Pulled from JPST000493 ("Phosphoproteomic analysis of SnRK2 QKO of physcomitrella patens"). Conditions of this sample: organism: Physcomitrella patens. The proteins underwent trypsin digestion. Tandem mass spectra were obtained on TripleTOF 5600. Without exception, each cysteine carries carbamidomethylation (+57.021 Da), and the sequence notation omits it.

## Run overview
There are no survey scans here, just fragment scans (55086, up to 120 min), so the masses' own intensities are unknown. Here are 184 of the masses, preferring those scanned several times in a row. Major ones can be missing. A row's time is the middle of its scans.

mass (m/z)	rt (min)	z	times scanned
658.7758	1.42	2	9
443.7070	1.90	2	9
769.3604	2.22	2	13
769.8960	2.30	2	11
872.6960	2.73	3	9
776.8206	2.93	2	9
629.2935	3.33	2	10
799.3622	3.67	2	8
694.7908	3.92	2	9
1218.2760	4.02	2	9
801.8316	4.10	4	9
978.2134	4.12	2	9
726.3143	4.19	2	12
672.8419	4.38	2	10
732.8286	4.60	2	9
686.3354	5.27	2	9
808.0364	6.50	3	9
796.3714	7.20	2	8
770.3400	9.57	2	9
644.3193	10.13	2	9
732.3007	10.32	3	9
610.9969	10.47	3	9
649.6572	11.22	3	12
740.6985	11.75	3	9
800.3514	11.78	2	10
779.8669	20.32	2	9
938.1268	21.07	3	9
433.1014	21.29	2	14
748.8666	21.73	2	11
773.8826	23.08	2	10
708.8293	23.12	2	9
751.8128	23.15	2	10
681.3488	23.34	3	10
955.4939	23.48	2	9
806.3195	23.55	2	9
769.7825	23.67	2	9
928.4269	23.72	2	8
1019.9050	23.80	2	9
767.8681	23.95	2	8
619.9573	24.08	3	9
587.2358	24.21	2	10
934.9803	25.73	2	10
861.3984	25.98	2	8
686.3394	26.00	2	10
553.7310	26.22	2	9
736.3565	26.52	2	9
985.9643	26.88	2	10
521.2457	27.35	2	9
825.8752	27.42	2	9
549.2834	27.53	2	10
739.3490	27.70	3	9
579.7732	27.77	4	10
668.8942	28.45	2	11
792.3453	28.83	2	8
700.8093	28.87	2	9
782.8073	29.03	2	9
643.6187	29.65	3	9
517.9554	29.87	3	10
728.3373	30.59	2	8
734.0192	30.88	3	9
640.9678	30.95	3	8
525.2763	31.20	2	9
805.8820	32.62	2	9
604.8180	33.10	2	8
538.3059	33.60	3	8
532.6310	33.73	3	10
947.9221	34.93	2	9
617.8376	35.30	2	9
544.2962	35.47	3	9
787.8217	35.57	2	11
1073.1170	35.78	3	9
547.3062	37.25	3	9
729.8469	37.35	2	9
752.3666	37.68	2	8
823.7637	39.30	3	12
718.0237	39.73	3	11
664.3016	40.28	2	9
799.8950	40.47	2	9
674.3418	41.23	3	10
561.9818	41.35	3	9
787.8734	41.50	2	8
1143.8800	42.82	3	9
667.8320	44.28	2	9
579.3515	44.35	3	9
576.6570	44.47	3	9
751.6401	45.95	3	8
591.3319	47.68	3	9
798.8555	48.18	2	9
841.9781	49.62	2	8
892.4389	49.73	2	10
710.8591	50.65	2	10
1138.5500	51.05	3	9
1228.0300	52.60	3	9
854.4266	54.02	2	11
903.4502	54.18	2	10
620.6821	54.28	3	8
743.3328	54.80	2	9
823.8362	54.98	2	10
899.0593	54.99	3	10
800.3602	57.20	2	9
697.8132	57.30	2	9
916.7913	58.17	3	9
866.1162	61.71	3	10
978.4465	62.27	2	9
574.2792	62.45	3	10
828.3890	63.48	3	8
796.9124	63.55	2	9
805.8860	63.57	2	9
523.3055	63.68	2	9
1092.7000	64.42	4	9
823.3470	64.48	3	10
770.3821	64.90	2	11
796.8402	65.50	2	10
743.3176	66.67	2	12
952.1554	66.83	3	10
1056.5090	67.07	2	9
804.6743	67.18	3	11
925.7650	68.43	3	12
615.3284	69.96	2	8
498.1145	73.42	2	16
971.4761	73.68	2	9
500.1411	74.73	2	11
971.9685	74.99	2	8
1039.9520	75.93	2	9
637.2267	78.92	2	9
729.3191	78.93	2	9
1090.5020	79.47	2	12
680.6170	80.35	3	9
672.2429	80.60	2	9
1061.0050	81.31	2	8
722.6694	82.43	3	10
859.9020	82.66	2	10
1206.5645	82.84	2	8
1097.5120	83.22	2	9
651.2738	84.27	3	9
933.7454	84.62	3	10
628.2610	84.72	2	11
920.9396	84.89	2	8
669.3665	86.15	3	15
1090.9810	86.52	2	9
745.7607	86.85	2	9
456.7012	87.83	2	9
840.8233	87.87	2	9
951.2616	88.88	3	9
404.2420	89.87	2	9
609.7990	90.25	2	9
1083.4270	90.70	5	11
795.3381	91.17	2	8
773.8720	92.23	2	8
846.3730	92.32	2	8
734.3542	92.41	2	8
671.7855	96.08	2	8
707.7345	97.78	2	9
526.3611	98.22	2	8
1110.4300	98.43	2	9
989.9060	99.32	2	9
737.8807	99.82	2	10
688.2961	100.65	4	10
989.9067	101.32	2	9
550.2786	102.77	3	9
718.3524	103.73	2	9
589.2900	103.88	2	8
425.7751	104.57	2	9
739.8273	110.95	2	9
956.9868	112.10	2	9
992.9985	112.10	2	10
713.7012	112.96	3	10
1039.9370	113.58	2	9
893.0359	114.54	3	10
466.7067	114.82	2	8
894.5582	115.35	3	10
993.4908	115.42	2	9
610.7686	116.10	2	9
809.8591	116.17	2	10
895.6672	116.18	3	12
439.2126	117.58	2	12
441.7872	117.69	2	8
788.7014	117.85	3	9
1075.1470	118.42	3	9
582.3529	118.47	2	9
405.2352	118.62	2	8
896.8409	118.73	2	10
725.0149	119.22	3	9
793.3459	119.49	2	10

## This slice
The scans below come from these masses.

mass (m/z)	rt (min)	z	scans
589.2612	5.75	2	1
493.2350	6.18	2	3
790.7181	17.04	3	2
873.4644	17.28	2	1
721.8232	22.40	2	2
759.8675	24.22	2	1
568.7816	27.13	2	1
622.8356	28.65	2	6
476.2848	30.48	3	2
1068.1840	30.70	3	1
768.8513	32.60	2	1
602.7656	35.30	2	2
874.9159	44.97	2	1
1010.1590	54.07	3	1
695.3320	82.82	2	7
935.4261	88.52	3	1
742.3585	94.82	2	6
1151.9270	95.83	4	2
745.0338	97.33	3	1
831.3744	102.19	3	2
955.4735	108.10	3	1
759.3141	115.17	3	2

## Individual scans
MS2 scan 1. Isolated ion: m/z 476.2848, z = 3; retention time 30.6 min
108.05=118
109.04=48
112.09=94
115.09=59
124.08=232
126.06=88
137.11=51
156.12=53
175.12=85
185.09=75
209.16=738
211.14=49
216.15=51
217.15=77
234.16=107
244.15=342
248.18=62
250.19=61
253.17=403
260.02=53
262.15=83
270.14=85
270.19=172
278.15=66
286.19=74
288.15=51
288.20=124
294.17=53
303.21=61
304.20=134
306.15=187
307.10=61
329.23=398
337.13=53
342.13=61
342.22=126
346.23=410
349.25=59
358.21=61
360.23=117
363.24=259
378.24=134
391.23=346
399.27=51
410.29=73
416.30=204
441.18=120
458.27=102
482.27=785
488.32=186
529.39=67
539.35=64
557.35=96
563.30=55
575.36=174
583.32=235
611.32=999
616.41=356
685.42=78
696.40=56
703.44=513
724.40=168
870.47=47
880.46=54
Best candidate: IRPDEISSIIRK - 0.99
Fragment annotation:
  611.32 b5
  482.27 b4
  703.44 y6
  253.17 b2-NH3
  616.41 y5
  583.32 a5
  416.30 y3
  270.19 b2
  724.40 b6
  112.09 R-NH3 immonium
  175.12 b3-H2O²⁺
  270.14 int. ISS-H2O
  685.42 y6-H2O
  286.19 y2-NH3
  529.39 y4
  303.21 y2
  342.13 int. PDE
  696.40 a6
  880.46 b8-H2O
  399.27 y3-NH3
  288.15 int. ISS

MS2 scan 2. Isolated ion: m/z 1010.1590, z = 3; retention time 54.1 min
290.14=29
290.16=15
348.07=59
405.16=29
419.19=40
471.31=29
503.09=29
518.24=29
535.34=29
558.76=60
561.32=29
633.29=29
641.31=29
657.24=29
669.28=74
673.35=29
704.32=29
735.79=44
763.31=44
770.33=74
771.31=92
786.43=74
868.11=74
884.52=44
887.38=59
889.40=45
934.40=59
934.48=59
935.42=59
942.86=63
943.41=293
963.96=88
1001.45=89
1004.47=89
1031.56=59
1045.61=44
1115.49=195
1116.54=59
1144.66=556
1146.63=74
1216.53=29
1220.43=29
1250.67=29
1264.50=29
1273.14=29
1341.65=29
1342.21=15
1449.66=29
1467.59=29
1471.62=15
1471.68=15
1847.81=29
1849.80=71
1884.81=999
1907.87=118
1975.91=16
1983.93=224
Best candidate: FLPLFWQLVPPSEEETPEANADVEDR - 0.90
Fragment annotation:
  1884.81 y17
  1144.66 b9
  1115.49 y10
  1004.47 precursor-NH3³⁺
  786.43 b6-H2O
  934.40 y17-NH3²⁺
  889.40 y8
  419.19 y3
  1216.53 y11
  633.29 y5
  704.32 y6

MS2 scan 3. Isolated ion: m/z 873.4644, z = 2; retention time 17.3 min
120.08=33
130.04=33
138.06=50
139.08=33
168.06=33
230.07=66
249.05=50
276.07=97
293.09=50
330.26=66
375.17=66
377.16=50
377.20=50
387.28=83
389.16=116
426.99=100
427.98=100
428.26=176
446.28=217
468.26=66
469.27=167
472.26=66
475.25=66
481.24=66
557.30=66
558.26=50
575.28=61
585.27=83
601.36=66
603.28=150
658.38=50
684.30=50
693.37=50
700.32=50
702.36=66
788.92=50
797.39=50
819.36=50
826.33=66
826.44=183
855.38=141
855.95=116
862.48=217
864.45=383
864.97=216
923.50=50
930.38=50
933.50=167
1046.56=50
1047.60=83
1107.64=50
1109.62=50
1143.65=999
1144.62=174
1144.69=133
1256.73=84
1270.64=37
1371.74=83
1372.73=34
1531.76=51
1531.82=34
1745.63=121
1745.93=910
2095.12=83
Best candidate: TLCDLPIAGFGVDLVR - 0.99
Fragment annotation:
  1143.65 y11
  1745.93 precursor
  864.45 precursor-H2O²⁺
  862.48 y8
  933.50 y9
  603.28 b5
  1256.73 y12
  585.27 b5-H2O
  387.28 y3
  1371.74 y13
  375.17 b3
  601.36 y5
  575.28 a5
  658.38 y6
  700.32 b6
  1531.82 y14
  120.08 F immonium

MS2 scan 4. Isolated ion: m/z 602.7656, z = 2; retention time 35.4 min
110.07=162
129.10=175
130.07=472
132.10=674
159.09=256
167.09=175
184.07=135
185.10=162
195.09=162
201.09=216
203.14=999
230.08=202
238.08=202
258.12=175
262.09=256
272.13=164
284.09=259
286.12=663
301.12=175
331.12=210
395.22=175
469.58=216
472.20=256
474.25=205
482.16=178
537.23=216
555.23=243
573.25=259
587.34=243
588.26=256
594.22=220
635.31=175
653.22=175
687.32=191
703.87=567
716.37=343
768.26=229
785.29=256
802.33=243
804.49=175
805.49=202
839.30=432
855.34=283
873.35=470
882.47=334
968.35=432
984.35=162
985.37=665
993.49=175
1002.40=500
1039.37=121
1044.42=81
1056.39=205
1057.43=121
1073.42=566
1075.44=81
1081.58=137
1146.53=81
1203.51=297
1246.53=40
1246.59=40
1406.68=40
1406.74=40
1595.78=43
Best candidate: NGNWTDNAEAL - 0.99
Fragment annotation:
  203.14 y2
  132.10 y1
  985.37 b9-NH3
  286.12 b3
  1073.42 b10
  1002.40 b9
  873.35 b8
  855.34 b8-H2O
  573.25 b5
  159.09 W immonium
  472.20 b4
  785.29 b7-NH3
  802.33 b7
  555.23 b5-H2O
  1056.39 b10-NH3
  258.12 a3
  301.12 int. DNA

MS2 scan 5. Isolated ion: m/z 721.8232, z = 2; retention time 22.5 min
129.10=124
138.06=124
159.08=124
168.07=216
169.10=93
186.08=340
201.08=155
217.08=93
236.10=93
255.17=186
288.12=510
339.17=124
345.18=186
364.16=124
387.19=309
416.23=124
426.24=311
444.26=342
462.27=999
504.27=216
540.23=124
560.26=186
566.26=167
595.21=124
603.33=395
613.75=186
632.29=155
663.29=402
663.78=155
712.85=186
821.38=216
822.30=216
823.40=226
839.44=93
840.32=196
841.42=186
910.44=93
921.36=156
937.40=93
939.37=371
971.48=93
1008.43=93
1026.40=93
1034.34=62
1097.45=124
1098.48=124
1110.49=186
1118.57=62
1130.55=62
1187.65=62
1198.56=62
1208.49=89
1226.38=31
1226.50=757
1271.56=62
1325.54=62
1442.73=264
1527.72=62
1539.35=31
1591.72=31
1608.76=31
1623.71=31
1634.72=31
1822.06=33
Best candidate: ASS(+79.97)PTASSAVSAEVV - 0.65 or ASSPT(+79.97)ASSAVSAEVV - 0.25 or ASSPTAS(+79.97)SAVSAEVV - 0.05
The site of the modification is ambiguous.
Fragment annotation for the leading candidate:
  1226.50 b13
  288.12 int. SAE
  603.33 y6
  939.37 b10
  387.19 int. VSAE
  504.27 y5
  822.30 b9-H2O
  840.32 b9
  345.18 int. SSAV
  841.42 b10-H3PO4
  921.36 b10-H2O
  159.08 b2
  595.21 b6
  1097.45 b12
  1026.40 b11
  1208.49 b13-H2O
  1325.54 b14

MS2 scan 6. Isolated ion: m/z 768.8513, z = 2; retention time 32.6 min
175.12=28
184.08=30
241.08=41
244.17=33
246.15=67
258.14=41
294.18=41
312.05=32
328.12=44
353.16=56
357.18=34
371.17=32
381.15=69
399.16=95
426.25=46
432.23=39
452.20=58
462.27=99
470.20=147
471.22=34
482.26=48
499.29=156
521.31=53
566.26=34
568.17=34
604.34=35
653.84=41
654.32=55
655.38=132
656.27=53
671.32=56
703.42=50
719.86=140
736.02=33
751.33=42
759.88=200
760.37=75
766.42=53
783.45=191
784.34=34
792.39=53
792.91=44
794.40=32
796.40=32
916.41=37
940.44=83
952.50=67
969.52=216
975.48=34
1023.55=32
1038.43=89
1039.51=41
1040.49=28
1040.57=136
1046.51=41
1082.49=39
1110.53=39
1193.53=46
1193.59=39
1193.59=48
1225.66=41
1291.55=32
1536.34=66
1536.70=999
Best candidate: SGS(+79.97)GGAAWQRPGVLN - 0.55 or S(+79.97)GSGGAAWQRPGVLN - 0.45
The site of the modification is ambiguous.
Fragment annotation for the leading candidate:
  1536.70 precursor
  969.52 y8
  783.45 y7
  499.29 y5
  470.20 b7-H3PO4
  719.86 precursor-H3PO4²⁺
  1040.57 y9
  655.38 y6
  399.16 b6-H3PO4
  1038.43 b10
  940.44 b10-H3PO4
  952.50 y8-NH3
  656.27 b8-H3PO4
  766.42 y7-NH3
  482.26 y5-NH3
  328.12 b5-H3PO4
  653.84 b14-H3PO4²⁺
  1225.66 y12
  1193.59 b13-H3PO4
  784.34 b9-H3PO4
  568.17 b7
  1023.55 y9-NH3
  1291.55 b13

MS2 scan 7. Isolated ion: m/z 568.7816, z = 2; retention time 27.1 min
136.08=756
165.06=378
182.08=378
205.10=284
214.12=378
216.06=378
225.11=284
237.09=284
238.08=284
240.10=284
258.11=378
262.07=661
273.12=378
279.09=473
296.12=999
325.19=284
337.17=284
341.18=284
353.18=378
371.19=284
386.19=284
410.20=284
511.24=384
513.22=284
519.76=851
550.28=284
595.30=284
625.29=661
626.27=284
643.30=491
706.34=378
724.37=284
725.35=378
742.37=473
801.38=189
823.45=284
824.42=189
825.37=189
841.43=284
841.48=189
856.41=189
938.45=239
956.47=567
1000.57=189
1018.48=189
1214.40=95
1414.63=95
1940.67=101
Best candidate: EQIGNTVVNY - 0.99
Fragment annotation:
  296.12 y2
  136.08 Y immonium
  625.29 b6-H2O
  643.30 b6
  279.09 y2-NH3
  742.37 b7
  182.08 y1
  214.12 int. VN
  258.11 b2
  273.12 int. GNT
  353.18 b3-H2O
  725.35 b7-NH3
  240.10 b2-H2O
  371.19 b3
  410.20 b4-H2O
  595.30 y5
  626.27 b6-NH3
  724.37 b7-H2O
  823.45 b8-H2O
  841.43 b8
  938.45 b9-NH3
  824.42 b8-NH3

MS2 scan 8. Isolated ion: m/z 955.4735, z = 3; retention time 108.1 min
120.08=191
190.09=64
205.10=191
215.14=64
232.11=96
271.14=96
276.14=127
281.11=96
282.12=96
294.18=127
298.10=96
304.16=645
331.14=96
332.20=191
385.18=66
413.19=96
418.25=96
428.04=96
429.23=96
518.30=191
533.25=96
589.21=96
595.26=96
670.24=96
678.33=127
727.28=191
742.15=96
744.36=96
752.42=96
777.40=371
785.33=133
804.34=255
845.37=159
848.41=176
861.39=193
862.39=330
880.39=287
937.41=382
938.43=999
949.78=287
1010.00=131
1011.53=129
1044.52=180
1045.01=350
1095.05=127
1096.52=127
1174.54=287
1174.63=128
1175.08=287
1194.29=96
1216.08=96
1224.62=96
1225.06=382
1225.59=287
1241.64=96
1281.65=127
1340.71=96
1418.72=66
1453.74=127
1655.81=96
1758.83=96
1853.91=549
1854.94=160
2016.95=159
Best candidate: GFVLTCVAYPTSDLVIETHKEEDLQ - 0.90
Fragment annotation:
  304.16 b3
  1853.91 y16
  777.40 b7
  949.78 precursor-NH3³⁺
  120.08 F immonium
  205.10 b2
  518.30 b5
  1044.52 y18²⁺
  2016.95 y17
  678.33 b6
  1453.74 y12
  331.14 int. CVA
  1216.08 y21-NH3²⁺
  1655.81 y14

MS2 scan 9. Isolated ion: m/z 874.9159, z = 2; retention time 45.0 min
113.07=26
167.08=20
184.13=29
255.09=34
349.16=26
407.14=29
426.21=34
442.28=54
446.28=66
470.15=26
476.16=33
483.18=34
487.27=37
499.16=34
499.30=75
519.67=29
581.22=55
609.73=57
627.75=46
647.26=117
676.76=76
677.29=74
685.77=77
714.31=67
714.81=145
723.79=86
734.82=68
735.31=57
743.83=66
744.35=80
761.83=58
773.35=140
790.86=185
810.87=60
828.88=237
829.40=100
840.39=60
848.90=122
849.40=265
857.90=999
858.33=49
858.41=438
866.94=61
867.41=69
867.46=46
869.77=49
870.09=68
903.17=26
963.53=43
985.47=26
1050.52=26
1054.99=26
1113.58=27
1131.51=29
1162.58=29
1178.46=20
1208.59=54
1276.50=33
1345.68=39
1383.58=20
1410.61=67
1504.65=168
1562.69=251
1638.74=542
Best candidate: not identified

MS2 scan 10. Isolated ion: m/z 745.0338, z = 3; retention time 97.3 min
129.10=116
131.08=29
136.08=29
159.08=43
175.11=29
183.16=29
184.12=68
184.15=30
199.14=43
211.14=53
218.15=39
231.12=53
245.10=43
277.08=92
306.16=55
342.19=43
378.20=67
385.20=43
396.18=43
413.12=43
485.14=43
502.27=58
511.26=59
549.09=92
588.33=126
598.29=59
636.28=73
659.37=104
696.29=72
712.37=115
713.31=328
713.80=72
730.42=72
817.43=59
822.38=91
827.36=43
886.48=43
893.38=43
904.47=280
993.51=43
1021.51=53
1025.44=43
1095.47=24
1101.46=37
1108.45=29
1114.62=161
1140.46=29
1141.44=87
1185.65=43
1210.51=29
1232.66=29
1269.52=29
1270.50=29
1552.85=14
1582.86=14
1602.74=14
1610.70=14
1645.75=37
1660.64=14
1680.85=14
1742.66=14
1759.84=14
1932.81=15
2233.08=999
Best candidate: S(+79.97)ADDKHSVKAPISSAAPISSGK - 0.55 or SADDKHS(+79.97)VKAPISSAAPISSGK - 0.35
The site of the modification is ambiguous.
Fragment annotation for the leading candidate:
  2233.08 precursor
  904.47 y10
  1114.62 y12
  588.33 y6
  712.37 precursor-H3PO4³⁺
  659.37 y7
  822.38 b8-H3PO4
  636.28 b6-H3PO4
  730.42 y8
  378.20 y4
  511.26 b10-H3PO4²⁺
  817.43 y9
  1021.51 b10-H3PO4
  1185.65 y13
  1645.75 b16
  1101.46 b10-H2O

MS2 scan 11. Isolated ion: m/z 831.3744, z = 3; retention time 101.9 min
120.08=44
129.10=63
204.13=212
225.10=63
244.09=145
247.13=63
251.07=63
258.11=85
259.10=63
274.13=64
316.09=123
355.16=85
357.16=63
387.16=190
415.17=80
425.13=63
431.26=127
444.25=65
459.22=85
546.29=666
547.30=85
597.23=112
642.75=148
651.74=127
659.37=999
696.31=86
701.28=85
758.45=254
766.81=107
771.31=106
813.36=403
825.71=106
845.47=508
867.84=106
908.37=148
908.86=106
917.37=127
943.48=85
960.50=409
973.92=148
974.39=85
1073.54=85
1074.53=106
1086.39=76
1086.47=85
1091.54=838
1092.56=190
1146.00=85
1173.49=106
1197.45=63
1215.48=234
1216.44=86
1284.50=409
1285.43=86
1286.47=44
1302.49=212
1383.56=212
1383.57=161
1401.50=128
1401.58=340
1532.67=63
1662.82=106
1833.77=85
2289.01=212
Best candidate: (+42.01)-SEQSDVSHSSESVMDSVIDQVGK - 0.99
Fragment annotation:
  659.37 y6
  1091.54 y10
  546.29 y5
  845.47 y8
  960.50 y9
  1284.50 b12-H2O
  1401.58 b13
  758.45 y7
  1215.48 b11
  204.13 y2
  1302.49 b12
  1383.56 b13-H2O
  2289.01 b21
  642.75 b12-H2O²⁺
  908.37 b17-H2O²⁺
  973.92 b18²⁺
  244.09 int. DQ
  431.26 y4
  917.37 b17²⁺
  766.81 b14²⁺
  825.71 precursor-NH3³⁺
  867.84 b16²⁺
  908.86 b17-NH3²⁺
  1074.53 y10-NH3
  1173.49 b22²⁺
  1073.54 y10-H2O
  1086.47 b20-H2O²⁺
  258.11 int. EQ
  701.28 b13²⁺
  943.48 y9-NH3
  1833.77 b17
  1197.45 b11-H2O

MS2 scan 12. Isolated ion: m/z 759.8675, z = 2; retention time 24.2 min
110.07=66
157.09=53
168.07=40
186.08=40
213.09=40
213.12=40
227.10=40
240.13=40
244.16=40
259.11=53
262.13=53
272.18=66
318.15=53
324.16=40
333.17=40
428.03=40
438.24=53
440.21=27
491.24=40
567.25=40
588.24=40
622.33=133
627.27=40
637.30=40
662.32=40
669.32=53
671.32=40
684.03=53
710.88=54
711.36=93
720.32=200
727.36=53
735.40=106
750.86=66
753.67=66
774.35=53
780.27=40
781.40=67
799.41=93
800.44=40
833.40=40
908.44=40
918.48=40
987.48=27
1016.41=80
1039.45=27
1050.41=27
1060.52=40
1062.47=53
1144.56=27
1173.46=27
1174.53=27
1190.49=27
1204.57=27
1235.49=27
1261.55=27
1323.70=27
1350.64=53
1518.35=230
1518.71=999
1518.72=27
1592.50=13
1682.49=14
Best candidate: GVASSGNLLPSPS(+79.97)PR - 0.80 or GVASSGNLLPS(+79.97)PSPR - 0.15
The site of the modification is ambiguous.
Fragment annotation for the leading candidate:
  720.32 y6
  622.33 y6-H3PO4
  735.40 y7-H3PO4
  272.18 y2
  750.86 precursor-H2O²⁺
  710.88 precursor-H3PO4²⁺
  157.09 b2
  438.24 y4-H3PO4
  669.32 b8-NH3
  637.30 y12-H2O²⁺
  833.40 y7
  1060.52 y9
  1204.57 y11

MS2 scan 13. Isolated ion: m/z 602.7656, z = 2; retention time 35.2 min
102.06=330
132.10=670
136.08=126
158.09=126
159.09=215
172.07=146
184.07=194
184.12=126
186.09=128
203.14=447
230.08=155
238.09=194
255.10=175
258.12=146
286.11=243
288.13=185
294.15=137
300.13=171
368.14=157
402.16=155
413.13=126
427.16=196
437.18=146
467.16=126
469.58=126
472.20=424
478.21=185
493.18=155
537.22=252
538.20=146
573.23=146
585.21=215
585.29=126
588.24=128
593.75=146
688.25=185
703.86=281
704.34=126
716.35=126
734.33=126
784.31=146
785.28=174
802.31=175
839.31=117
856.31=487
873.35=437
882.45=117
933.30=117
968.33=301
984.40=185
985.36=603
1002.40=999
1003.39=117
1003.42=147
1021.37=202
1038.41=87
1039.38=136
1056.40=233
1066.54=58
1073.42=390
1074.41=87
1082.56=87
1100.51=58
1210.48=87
Same precursor as scan 4 and at about the same time. Recurring here: scan 4's b3, b4, b7, b8, b9, b10, y1 and y2.
Best candidate: NGNWTDNAEAL - 0.99
Fragment annotation:
  1002.40 b9
  132.10 y1
  985.36 b9-NH3
  856.31 b8-NH3
  203.14 y2
  873.35 b8
  472.20 b4
  1073.42 b10
  286.11 b3
  1056.40 b10-NH3
  159.09 W immonium
  984.40 b9-H2O
  802.31 b7
  785.28 b7-NH3
  172.07 b2
  258.12 a3
  593.75 precursor-H2O²⁺
  784.31 b7-H2O
  186.09 int. NA
  158.09 int. NA-CO

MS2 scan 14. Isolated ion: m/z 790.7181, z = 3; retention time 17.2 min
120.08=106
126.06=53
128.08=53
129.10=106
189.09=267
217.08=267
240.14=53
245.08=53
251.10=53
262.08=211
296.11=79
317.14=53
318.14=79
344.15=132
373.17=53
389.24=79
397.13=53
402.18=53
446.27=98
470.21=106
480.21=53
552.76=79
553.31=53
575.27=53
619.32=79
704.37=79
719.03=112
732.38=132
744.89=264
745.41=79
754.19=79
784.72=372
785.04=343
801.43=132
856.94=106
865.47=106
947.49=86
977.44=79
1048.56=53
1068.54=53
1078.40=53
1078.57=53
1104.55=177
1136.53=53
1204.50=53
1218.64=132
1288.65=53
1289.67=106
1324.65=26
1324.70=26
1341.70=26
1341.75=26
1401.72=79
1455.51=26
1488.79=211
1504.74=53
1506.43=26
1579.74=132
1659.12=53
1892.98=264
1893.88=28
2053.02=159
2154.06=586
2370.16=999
Best candidate: SETCYQISLAIKDEVEDLEK - 0.99
Fragment annotation:
  2154.06 y18
  784.72 precursor-H2O³⁺
  785.04 precursor-NH3³⁺
  189.09 a2
  217.08 b2
  744.89 y13²⁺
  1892.98 y16
  262.08 int. TC
  1488.79 y13
  1104.55 y9
  2053.02 y17
  732.38 y6
  801.43 y14²⁺
  856.94 y15-NH3²⁺
  865.47 y15²⁺
  389.24 y3
  1401.72 y12
  373.17 int. KDE
  480.21 y8-NH3²⁺
  1068.54 y18-H2O²⁺
  1288.65 y11

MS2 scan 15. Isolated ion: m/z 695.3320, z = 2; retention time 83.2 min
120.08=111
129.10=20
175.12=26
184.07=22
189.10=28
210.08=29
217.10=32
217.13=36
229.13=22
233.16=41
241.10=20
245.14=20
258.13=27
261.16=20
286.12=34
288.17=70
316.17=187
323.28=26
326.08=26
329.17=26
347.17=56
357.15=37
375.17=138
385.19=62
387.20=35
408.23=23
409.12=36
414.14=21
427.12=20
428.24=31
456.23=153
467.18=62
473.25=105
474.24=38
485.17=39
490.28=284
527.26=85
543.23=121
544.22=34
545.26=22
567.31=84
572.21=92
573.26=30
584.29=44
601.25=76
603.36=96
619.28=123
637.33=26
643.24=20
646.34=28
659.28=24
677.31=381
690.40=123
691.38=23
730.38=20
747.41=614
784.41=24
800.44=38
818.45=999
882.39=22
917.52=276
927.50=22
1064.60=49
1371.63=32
Best candidate: ASS(+79.97)FVAGSLPFAR - 0.90 or AS(+79.97)SFVAGSLPFAR - 0.10
The site of the modification is ambiguous.
Fragment annotation for the leading candidate:
  818.45 y8
  747.41 y7
  490.28 y4
  917.52 y9
  316.17 int. PFA
  375.17 b4-H3PO4
  690.40 y6
  120.08 F immonium
  473.25 y4-NH3
  603.36 y5
  572.21 b5
  567.31 y11-H3PO4²⁺
  1064.60 y10
  800.44 y8-H2O
  474.24 b5-H3PO4
  544.22 a5
  646.34 precursor-H3PO4²⁺
  175.12 y1
  326.08 b3
  545.26 b6-H3PO4
  882.39 b9-H2O
  229.13 y2-NH3
  414.14 int. S(+79.97)FV
  730.38 y7-NH3
  643.24 b6

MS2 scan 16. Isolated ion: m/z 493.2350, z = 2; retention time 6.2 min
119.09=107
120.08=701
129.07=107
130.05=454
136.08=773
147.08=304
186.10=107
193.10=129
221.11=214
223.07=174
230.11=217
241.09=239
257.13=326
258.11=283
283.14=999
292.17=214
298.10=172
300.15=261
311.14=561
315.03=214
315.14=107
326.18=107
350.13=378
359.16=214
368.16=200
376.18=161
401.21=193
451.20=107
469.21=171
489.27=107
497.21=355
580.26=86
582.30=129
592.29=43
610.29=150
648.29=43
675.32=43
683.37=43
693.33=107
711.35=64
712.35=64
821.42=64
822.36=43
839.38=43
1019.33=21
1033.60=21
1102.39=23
Best candidate: FYGEITQQ - 0.99
Fragment annotation:
  283.14 a2
  136.08 Y immonium
  120.08 F immonium
  311.14 b2
  497.21 b4
  257.13 y2-H2O
  147.08 y1
  258.11 y2-NH3
  230.11 int. TQ
  359.16 y3-NH3
  368.16 b3
  469.21 a4
  376.18 y3
  610.29 b5
  582.30 a5
  129.07 y1-H2O
  489.27 y4
  693.33 b6-H2O
  711.35 b6
  675.32 y6
  822.36 b7-NH3
  839.38 b7

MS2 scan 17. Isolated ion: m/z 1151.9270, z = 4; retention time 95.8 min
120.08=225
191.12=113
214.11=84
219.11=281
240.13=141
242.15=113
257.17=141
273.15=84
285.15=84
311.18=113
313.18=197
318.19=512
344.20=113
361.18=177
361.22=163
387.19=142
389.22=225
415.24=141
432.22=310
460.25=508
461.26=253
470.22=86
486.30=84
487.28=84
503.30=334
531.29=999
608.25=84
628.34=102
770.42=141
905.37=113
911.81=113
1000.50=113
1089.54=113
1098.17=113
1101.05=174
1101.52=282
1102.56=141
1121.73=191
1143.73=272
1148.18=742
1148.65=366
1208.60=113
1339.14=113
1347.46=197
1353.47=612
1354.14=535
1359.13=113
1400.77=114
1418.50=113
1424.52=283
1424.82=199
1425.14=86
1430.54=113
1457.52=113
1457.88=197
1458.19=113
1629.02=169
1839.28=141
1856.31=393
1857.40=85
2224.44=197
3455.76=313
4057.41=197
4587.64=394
Best candidate: no confident match

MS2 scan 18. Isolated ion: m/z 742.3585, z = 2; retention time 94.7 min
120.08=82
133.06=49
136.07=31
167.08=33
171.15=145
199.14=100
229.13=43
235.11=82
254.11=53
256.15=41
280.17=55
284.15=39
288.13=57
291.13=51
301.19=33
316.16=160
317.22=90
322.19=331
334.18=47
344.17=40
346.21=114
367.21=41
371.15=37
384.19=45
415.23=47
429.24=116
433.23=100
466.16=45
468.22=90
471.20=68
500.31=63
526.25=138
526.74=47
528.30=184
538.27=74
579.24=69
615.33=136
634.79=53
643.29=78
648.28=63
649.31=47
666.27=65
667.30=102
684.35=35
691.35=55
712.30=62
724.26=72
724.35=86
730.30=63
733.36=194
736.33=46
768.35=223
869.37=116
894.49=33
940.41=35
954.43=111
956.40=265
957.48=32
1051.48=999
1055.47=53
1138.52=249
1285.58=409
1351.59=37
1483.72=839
Best candidate: VVFSPWTETDFR - 0.90
Fragment annotation:
  1051.48 y8
  1483.72 precursor
  1285.58 y10
  322.19 y2
  1138.52 y9
  768.35 y6
  733.36 precursor-H2O²⁺
  171.15 a2
  526.25 y8²⁺
  346.21 b3
  954.43 y7
  667.30 y5
  199.14 b2
  235.11 int. FS
  643.29 y10²⁺
  538.27 y4
  730.30 int. PWTETD
  288.13 int. WT
  634.79 y10-NH3²⁺
  334.18 int. VFS
  415.23 b4-H2O

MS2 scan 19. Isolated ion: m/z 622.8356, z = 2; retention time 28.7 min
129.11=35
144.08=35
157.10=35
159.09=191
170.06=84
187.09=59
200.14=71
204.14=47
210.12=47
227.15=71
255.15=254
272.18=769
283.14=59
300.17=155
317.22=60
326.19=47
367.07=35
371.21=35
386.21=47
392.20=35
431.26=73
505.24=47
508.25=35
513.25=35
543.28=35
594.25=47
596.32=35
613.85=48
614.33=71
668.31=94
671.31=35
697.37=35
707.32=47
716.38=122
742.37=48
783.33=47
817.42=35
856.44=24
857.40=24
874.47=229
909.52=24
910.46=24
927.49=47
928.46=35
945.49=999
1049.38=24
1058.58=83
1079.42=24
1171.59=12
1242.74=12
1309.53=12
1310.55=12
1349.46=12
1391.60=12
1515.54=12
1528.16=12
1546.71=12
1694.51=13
Best candidate: WIAGTGVENIGK - 0.99
Fragment annotation:
  945.49 y10
  272.18 a2
  874.47 y9
  159.09 W immonium
  300.17 b2
  1058.58 y11
  431.26 y4
  614.33 precursor-NH3²⁺
  317.22 y3
  613.85 precursor-H2O²⁺
  204.14 y2
  927.49 y10-H2O
  157.10 int. GV
  371.21 b3
  543.28 y5-NH3
  928.46 b9
  856.44 y9-H2O
  910.46 b9-H2O

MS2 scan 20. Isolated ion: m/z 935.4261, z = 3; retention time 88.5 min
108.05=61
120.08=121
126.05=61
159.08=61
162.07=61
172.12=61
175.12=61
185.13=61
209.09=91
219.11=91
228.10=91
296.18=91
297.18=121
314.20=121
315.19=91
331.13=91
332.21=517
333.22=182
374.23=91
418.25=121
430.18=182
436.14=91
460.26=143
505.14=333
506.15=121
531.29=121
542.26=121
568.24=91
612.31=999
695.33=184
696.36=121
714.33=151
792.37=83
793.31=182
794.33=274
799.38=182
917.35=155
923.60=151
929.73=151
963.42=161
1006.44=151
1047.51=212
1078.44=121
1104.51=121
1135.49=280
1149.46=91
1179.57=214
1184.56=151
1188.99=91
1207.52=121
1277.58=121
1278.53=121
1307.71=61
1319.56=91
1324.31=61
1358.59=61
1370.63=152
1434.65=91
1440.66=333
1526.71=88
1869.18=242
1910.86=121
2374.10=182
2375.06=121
Best candidate: AHPGTLSAGDFEWGVAAGDAVT(+79.97)PPENR at M+2 - 0.60
Fragment annotation:
  612.31 y5
  1135.49 y10
  1179.57 y12-H3PO4
  963.42 y8
  1078.44 y9
  1277.58 y12
  1910.86 b20
  568.24 y10²⁺
  175.12 y1
  1358.59 y13-H2O

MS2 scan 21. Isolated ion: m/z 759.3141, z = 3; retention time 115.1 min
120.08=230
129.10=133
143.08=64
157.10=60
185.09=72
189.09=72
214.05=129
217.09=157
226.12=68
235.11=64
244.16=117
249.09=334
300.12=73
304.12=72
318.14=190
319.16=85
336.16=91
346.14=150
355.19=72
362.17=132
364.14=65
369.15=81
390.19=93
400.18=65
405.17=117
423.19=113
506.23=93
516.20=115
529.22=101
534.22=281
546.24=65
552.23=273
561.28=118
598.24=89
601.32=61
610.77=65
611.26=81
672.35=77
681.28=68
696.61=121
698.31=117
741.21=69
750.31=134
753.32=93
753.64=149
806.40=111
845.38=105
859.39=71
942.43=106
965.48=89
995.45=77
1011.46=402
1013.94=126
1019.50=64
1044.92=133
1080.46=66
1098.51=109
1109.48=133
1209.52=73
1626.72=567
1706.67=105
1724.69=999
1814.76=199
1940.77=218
Best candidate: STFSEPSDTQSPS(+79.97)FHGNAGDK - 0.80 or STFSEPSDTQS(+79.97)PSFHGNAGDK - 0.10
The site of the modification is ambiguous.
Fragment annotation for the leading candidate:
  1724.69 y16
  1626.72 y16-H3PO4
  1011.46 y10-H3PO4
  534.22 b5-H2O
  552.23 b5
  120.08 F immonium
  1940.77 y18
  318.14 b3-H2O
  753.64 precursor-NH3³⁺
  696.61 y19³⁺
  405.17 b4-H2O
  698.31 y7
  423.19 b4
  1098.51 y11-H3PO4
  845.38 y8
  1706.67 y16-H2O
  390.19 y4
  506.23 y10-H3PO4²⁺
  336.16 b3
  319.16 y3
  995.45 y19-H3PO4²⁺
  185.09 int. PS
  189.09 b2
  304.12 int. SDT
  681.28 y7-NH3
  1080.46 b10
  157.10 int. PS-CO

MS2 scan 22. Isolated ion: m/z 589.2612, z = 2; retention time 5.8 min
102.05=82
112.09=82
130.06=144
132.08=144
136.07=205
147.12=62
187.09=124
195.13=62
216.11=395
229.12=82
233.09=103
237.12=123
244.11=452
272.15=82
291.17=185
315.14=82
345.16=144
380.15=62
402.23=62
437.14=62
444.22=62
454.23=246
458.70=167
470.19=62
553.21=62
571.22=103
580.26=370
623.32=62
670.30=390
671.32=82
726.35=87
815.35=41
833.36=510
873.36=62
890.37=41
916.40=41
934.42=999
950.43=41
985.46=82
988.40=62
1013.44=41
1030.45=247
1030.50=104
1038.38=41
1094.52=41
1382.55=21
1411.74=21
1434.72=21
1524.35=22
Best candidate: GWTYSEYGSK - 0.99
Fragment annotation:
  934.42 y8
  833.36 y7
  244.11 b2
  216.11 a2
  670.30 y6
  580.26 precursor-H2O²⁺
  454.23 y4
  291.17 y3
  458.70 y8-H2O²⁺
  345.16 b3
  815.35 y7-H2O
  916.40 y8-H2O

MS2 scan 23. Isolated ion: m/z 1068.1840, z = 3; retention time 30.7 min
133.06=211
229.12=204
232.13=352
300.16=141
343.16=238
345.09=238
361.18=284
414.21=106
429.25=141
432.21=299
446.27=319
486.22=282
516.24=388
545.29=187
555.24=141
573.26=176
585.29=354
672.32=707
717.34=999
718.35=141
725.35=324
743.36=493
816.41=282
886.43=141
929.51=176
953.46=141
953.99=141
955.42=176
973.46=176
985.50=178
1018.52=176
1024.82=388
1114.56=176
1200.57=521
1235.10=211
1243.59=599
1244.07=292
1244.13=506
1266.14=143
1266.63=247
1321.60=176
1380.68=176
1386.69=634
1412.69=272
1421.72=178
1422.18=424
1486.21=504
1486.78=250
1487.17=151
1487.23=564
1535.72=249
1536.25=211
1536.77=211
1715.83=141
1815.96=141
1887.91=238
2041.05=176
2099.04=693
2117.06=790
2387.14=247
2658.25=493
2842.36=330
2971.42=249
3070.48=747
Best candidate: SLEDAGVATEEVNYINAHATSTLVGDLAEVN - 0.90
Fragment annotation:
  717.34 y7
  3070.48 b30
  672.32 b7
  1243.59 b24²⁺
  1486.21 b29²⁺
  743.36 b8
  2658.25 b26
  516.24 b5
  232.13 y2
  2842.36 b28
  725.35 b8-H2O
  432.21 y4
  816.41 y8
  1412.69 b28-H2O²⁺
  2971.42 b29
  1535.72 b30²⁺
  2387.14 b23
  343.16 y3-H2O
  1887.91 y18
  1235.10 b24-NH3²⁺
  545.29 y5
  1421.72 b28²⁺
  573.26 b6
  929.51 y9
  955.42 b10-H2O
  973.46 b10
  1266.14 y24²⁺
  300.16 int. DLA
  555.24 b6-H2O

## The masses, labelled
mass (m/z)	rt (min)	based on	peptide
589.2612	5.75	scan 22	GWTYSEYGSK
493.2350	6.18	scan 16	FYGEITQQ
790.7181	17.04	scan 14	SETCYQISLAIKDEVEDLEK
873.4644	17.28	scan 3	TLCDLPIAGFGVDLVR
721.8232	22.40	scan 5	ASS(+79.97)PTASSAVSAEVV (site uncertain)
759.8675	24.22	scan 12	GVASSGNLLPSPS(+79.97)PR (site uncertain)
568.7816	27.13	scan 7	EQIGNTVVNY
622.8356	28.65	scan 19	WIAGTGVENIGK
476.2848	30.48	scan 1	IRPDEISSIIRK
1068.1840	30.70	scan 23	SLEDAGVATEEVNYINAHATSTLVGDLAEVN
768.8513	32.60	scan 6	SGS(+79.97)GGAAWQRPGVLN (site uncertain)
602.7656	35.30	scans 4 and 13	NGNWTDNAEAL
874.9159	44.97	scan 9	no label
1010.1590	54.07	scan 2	FLPLFWQLVPPSEEETPEANADVEDR
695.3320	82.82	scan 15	ASS(+79.97)FVAGSLPFAR (site uncertain)
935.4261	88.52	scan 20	AHPGTLSAGDFEWGVAAGDAVT(+79.97)PPENR at M+2 (uncertain)
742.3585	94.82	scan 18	VVFSPWTETDFR
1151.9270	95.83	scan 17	no label
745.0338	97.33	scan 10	S(+79.97)ADDKHSVKAPISSAAPISSGK (site uncertain)
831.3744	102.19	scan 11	(+42.01)-SEQSDVSHSSESVMDSVIDQVGK
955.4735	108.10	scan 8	GFVLTCVAYPTSDLVIETHKEEDLQ
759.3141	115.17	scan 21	STFSEPSDTQSPS(+79.97)FHGNAGDK (site uncertain)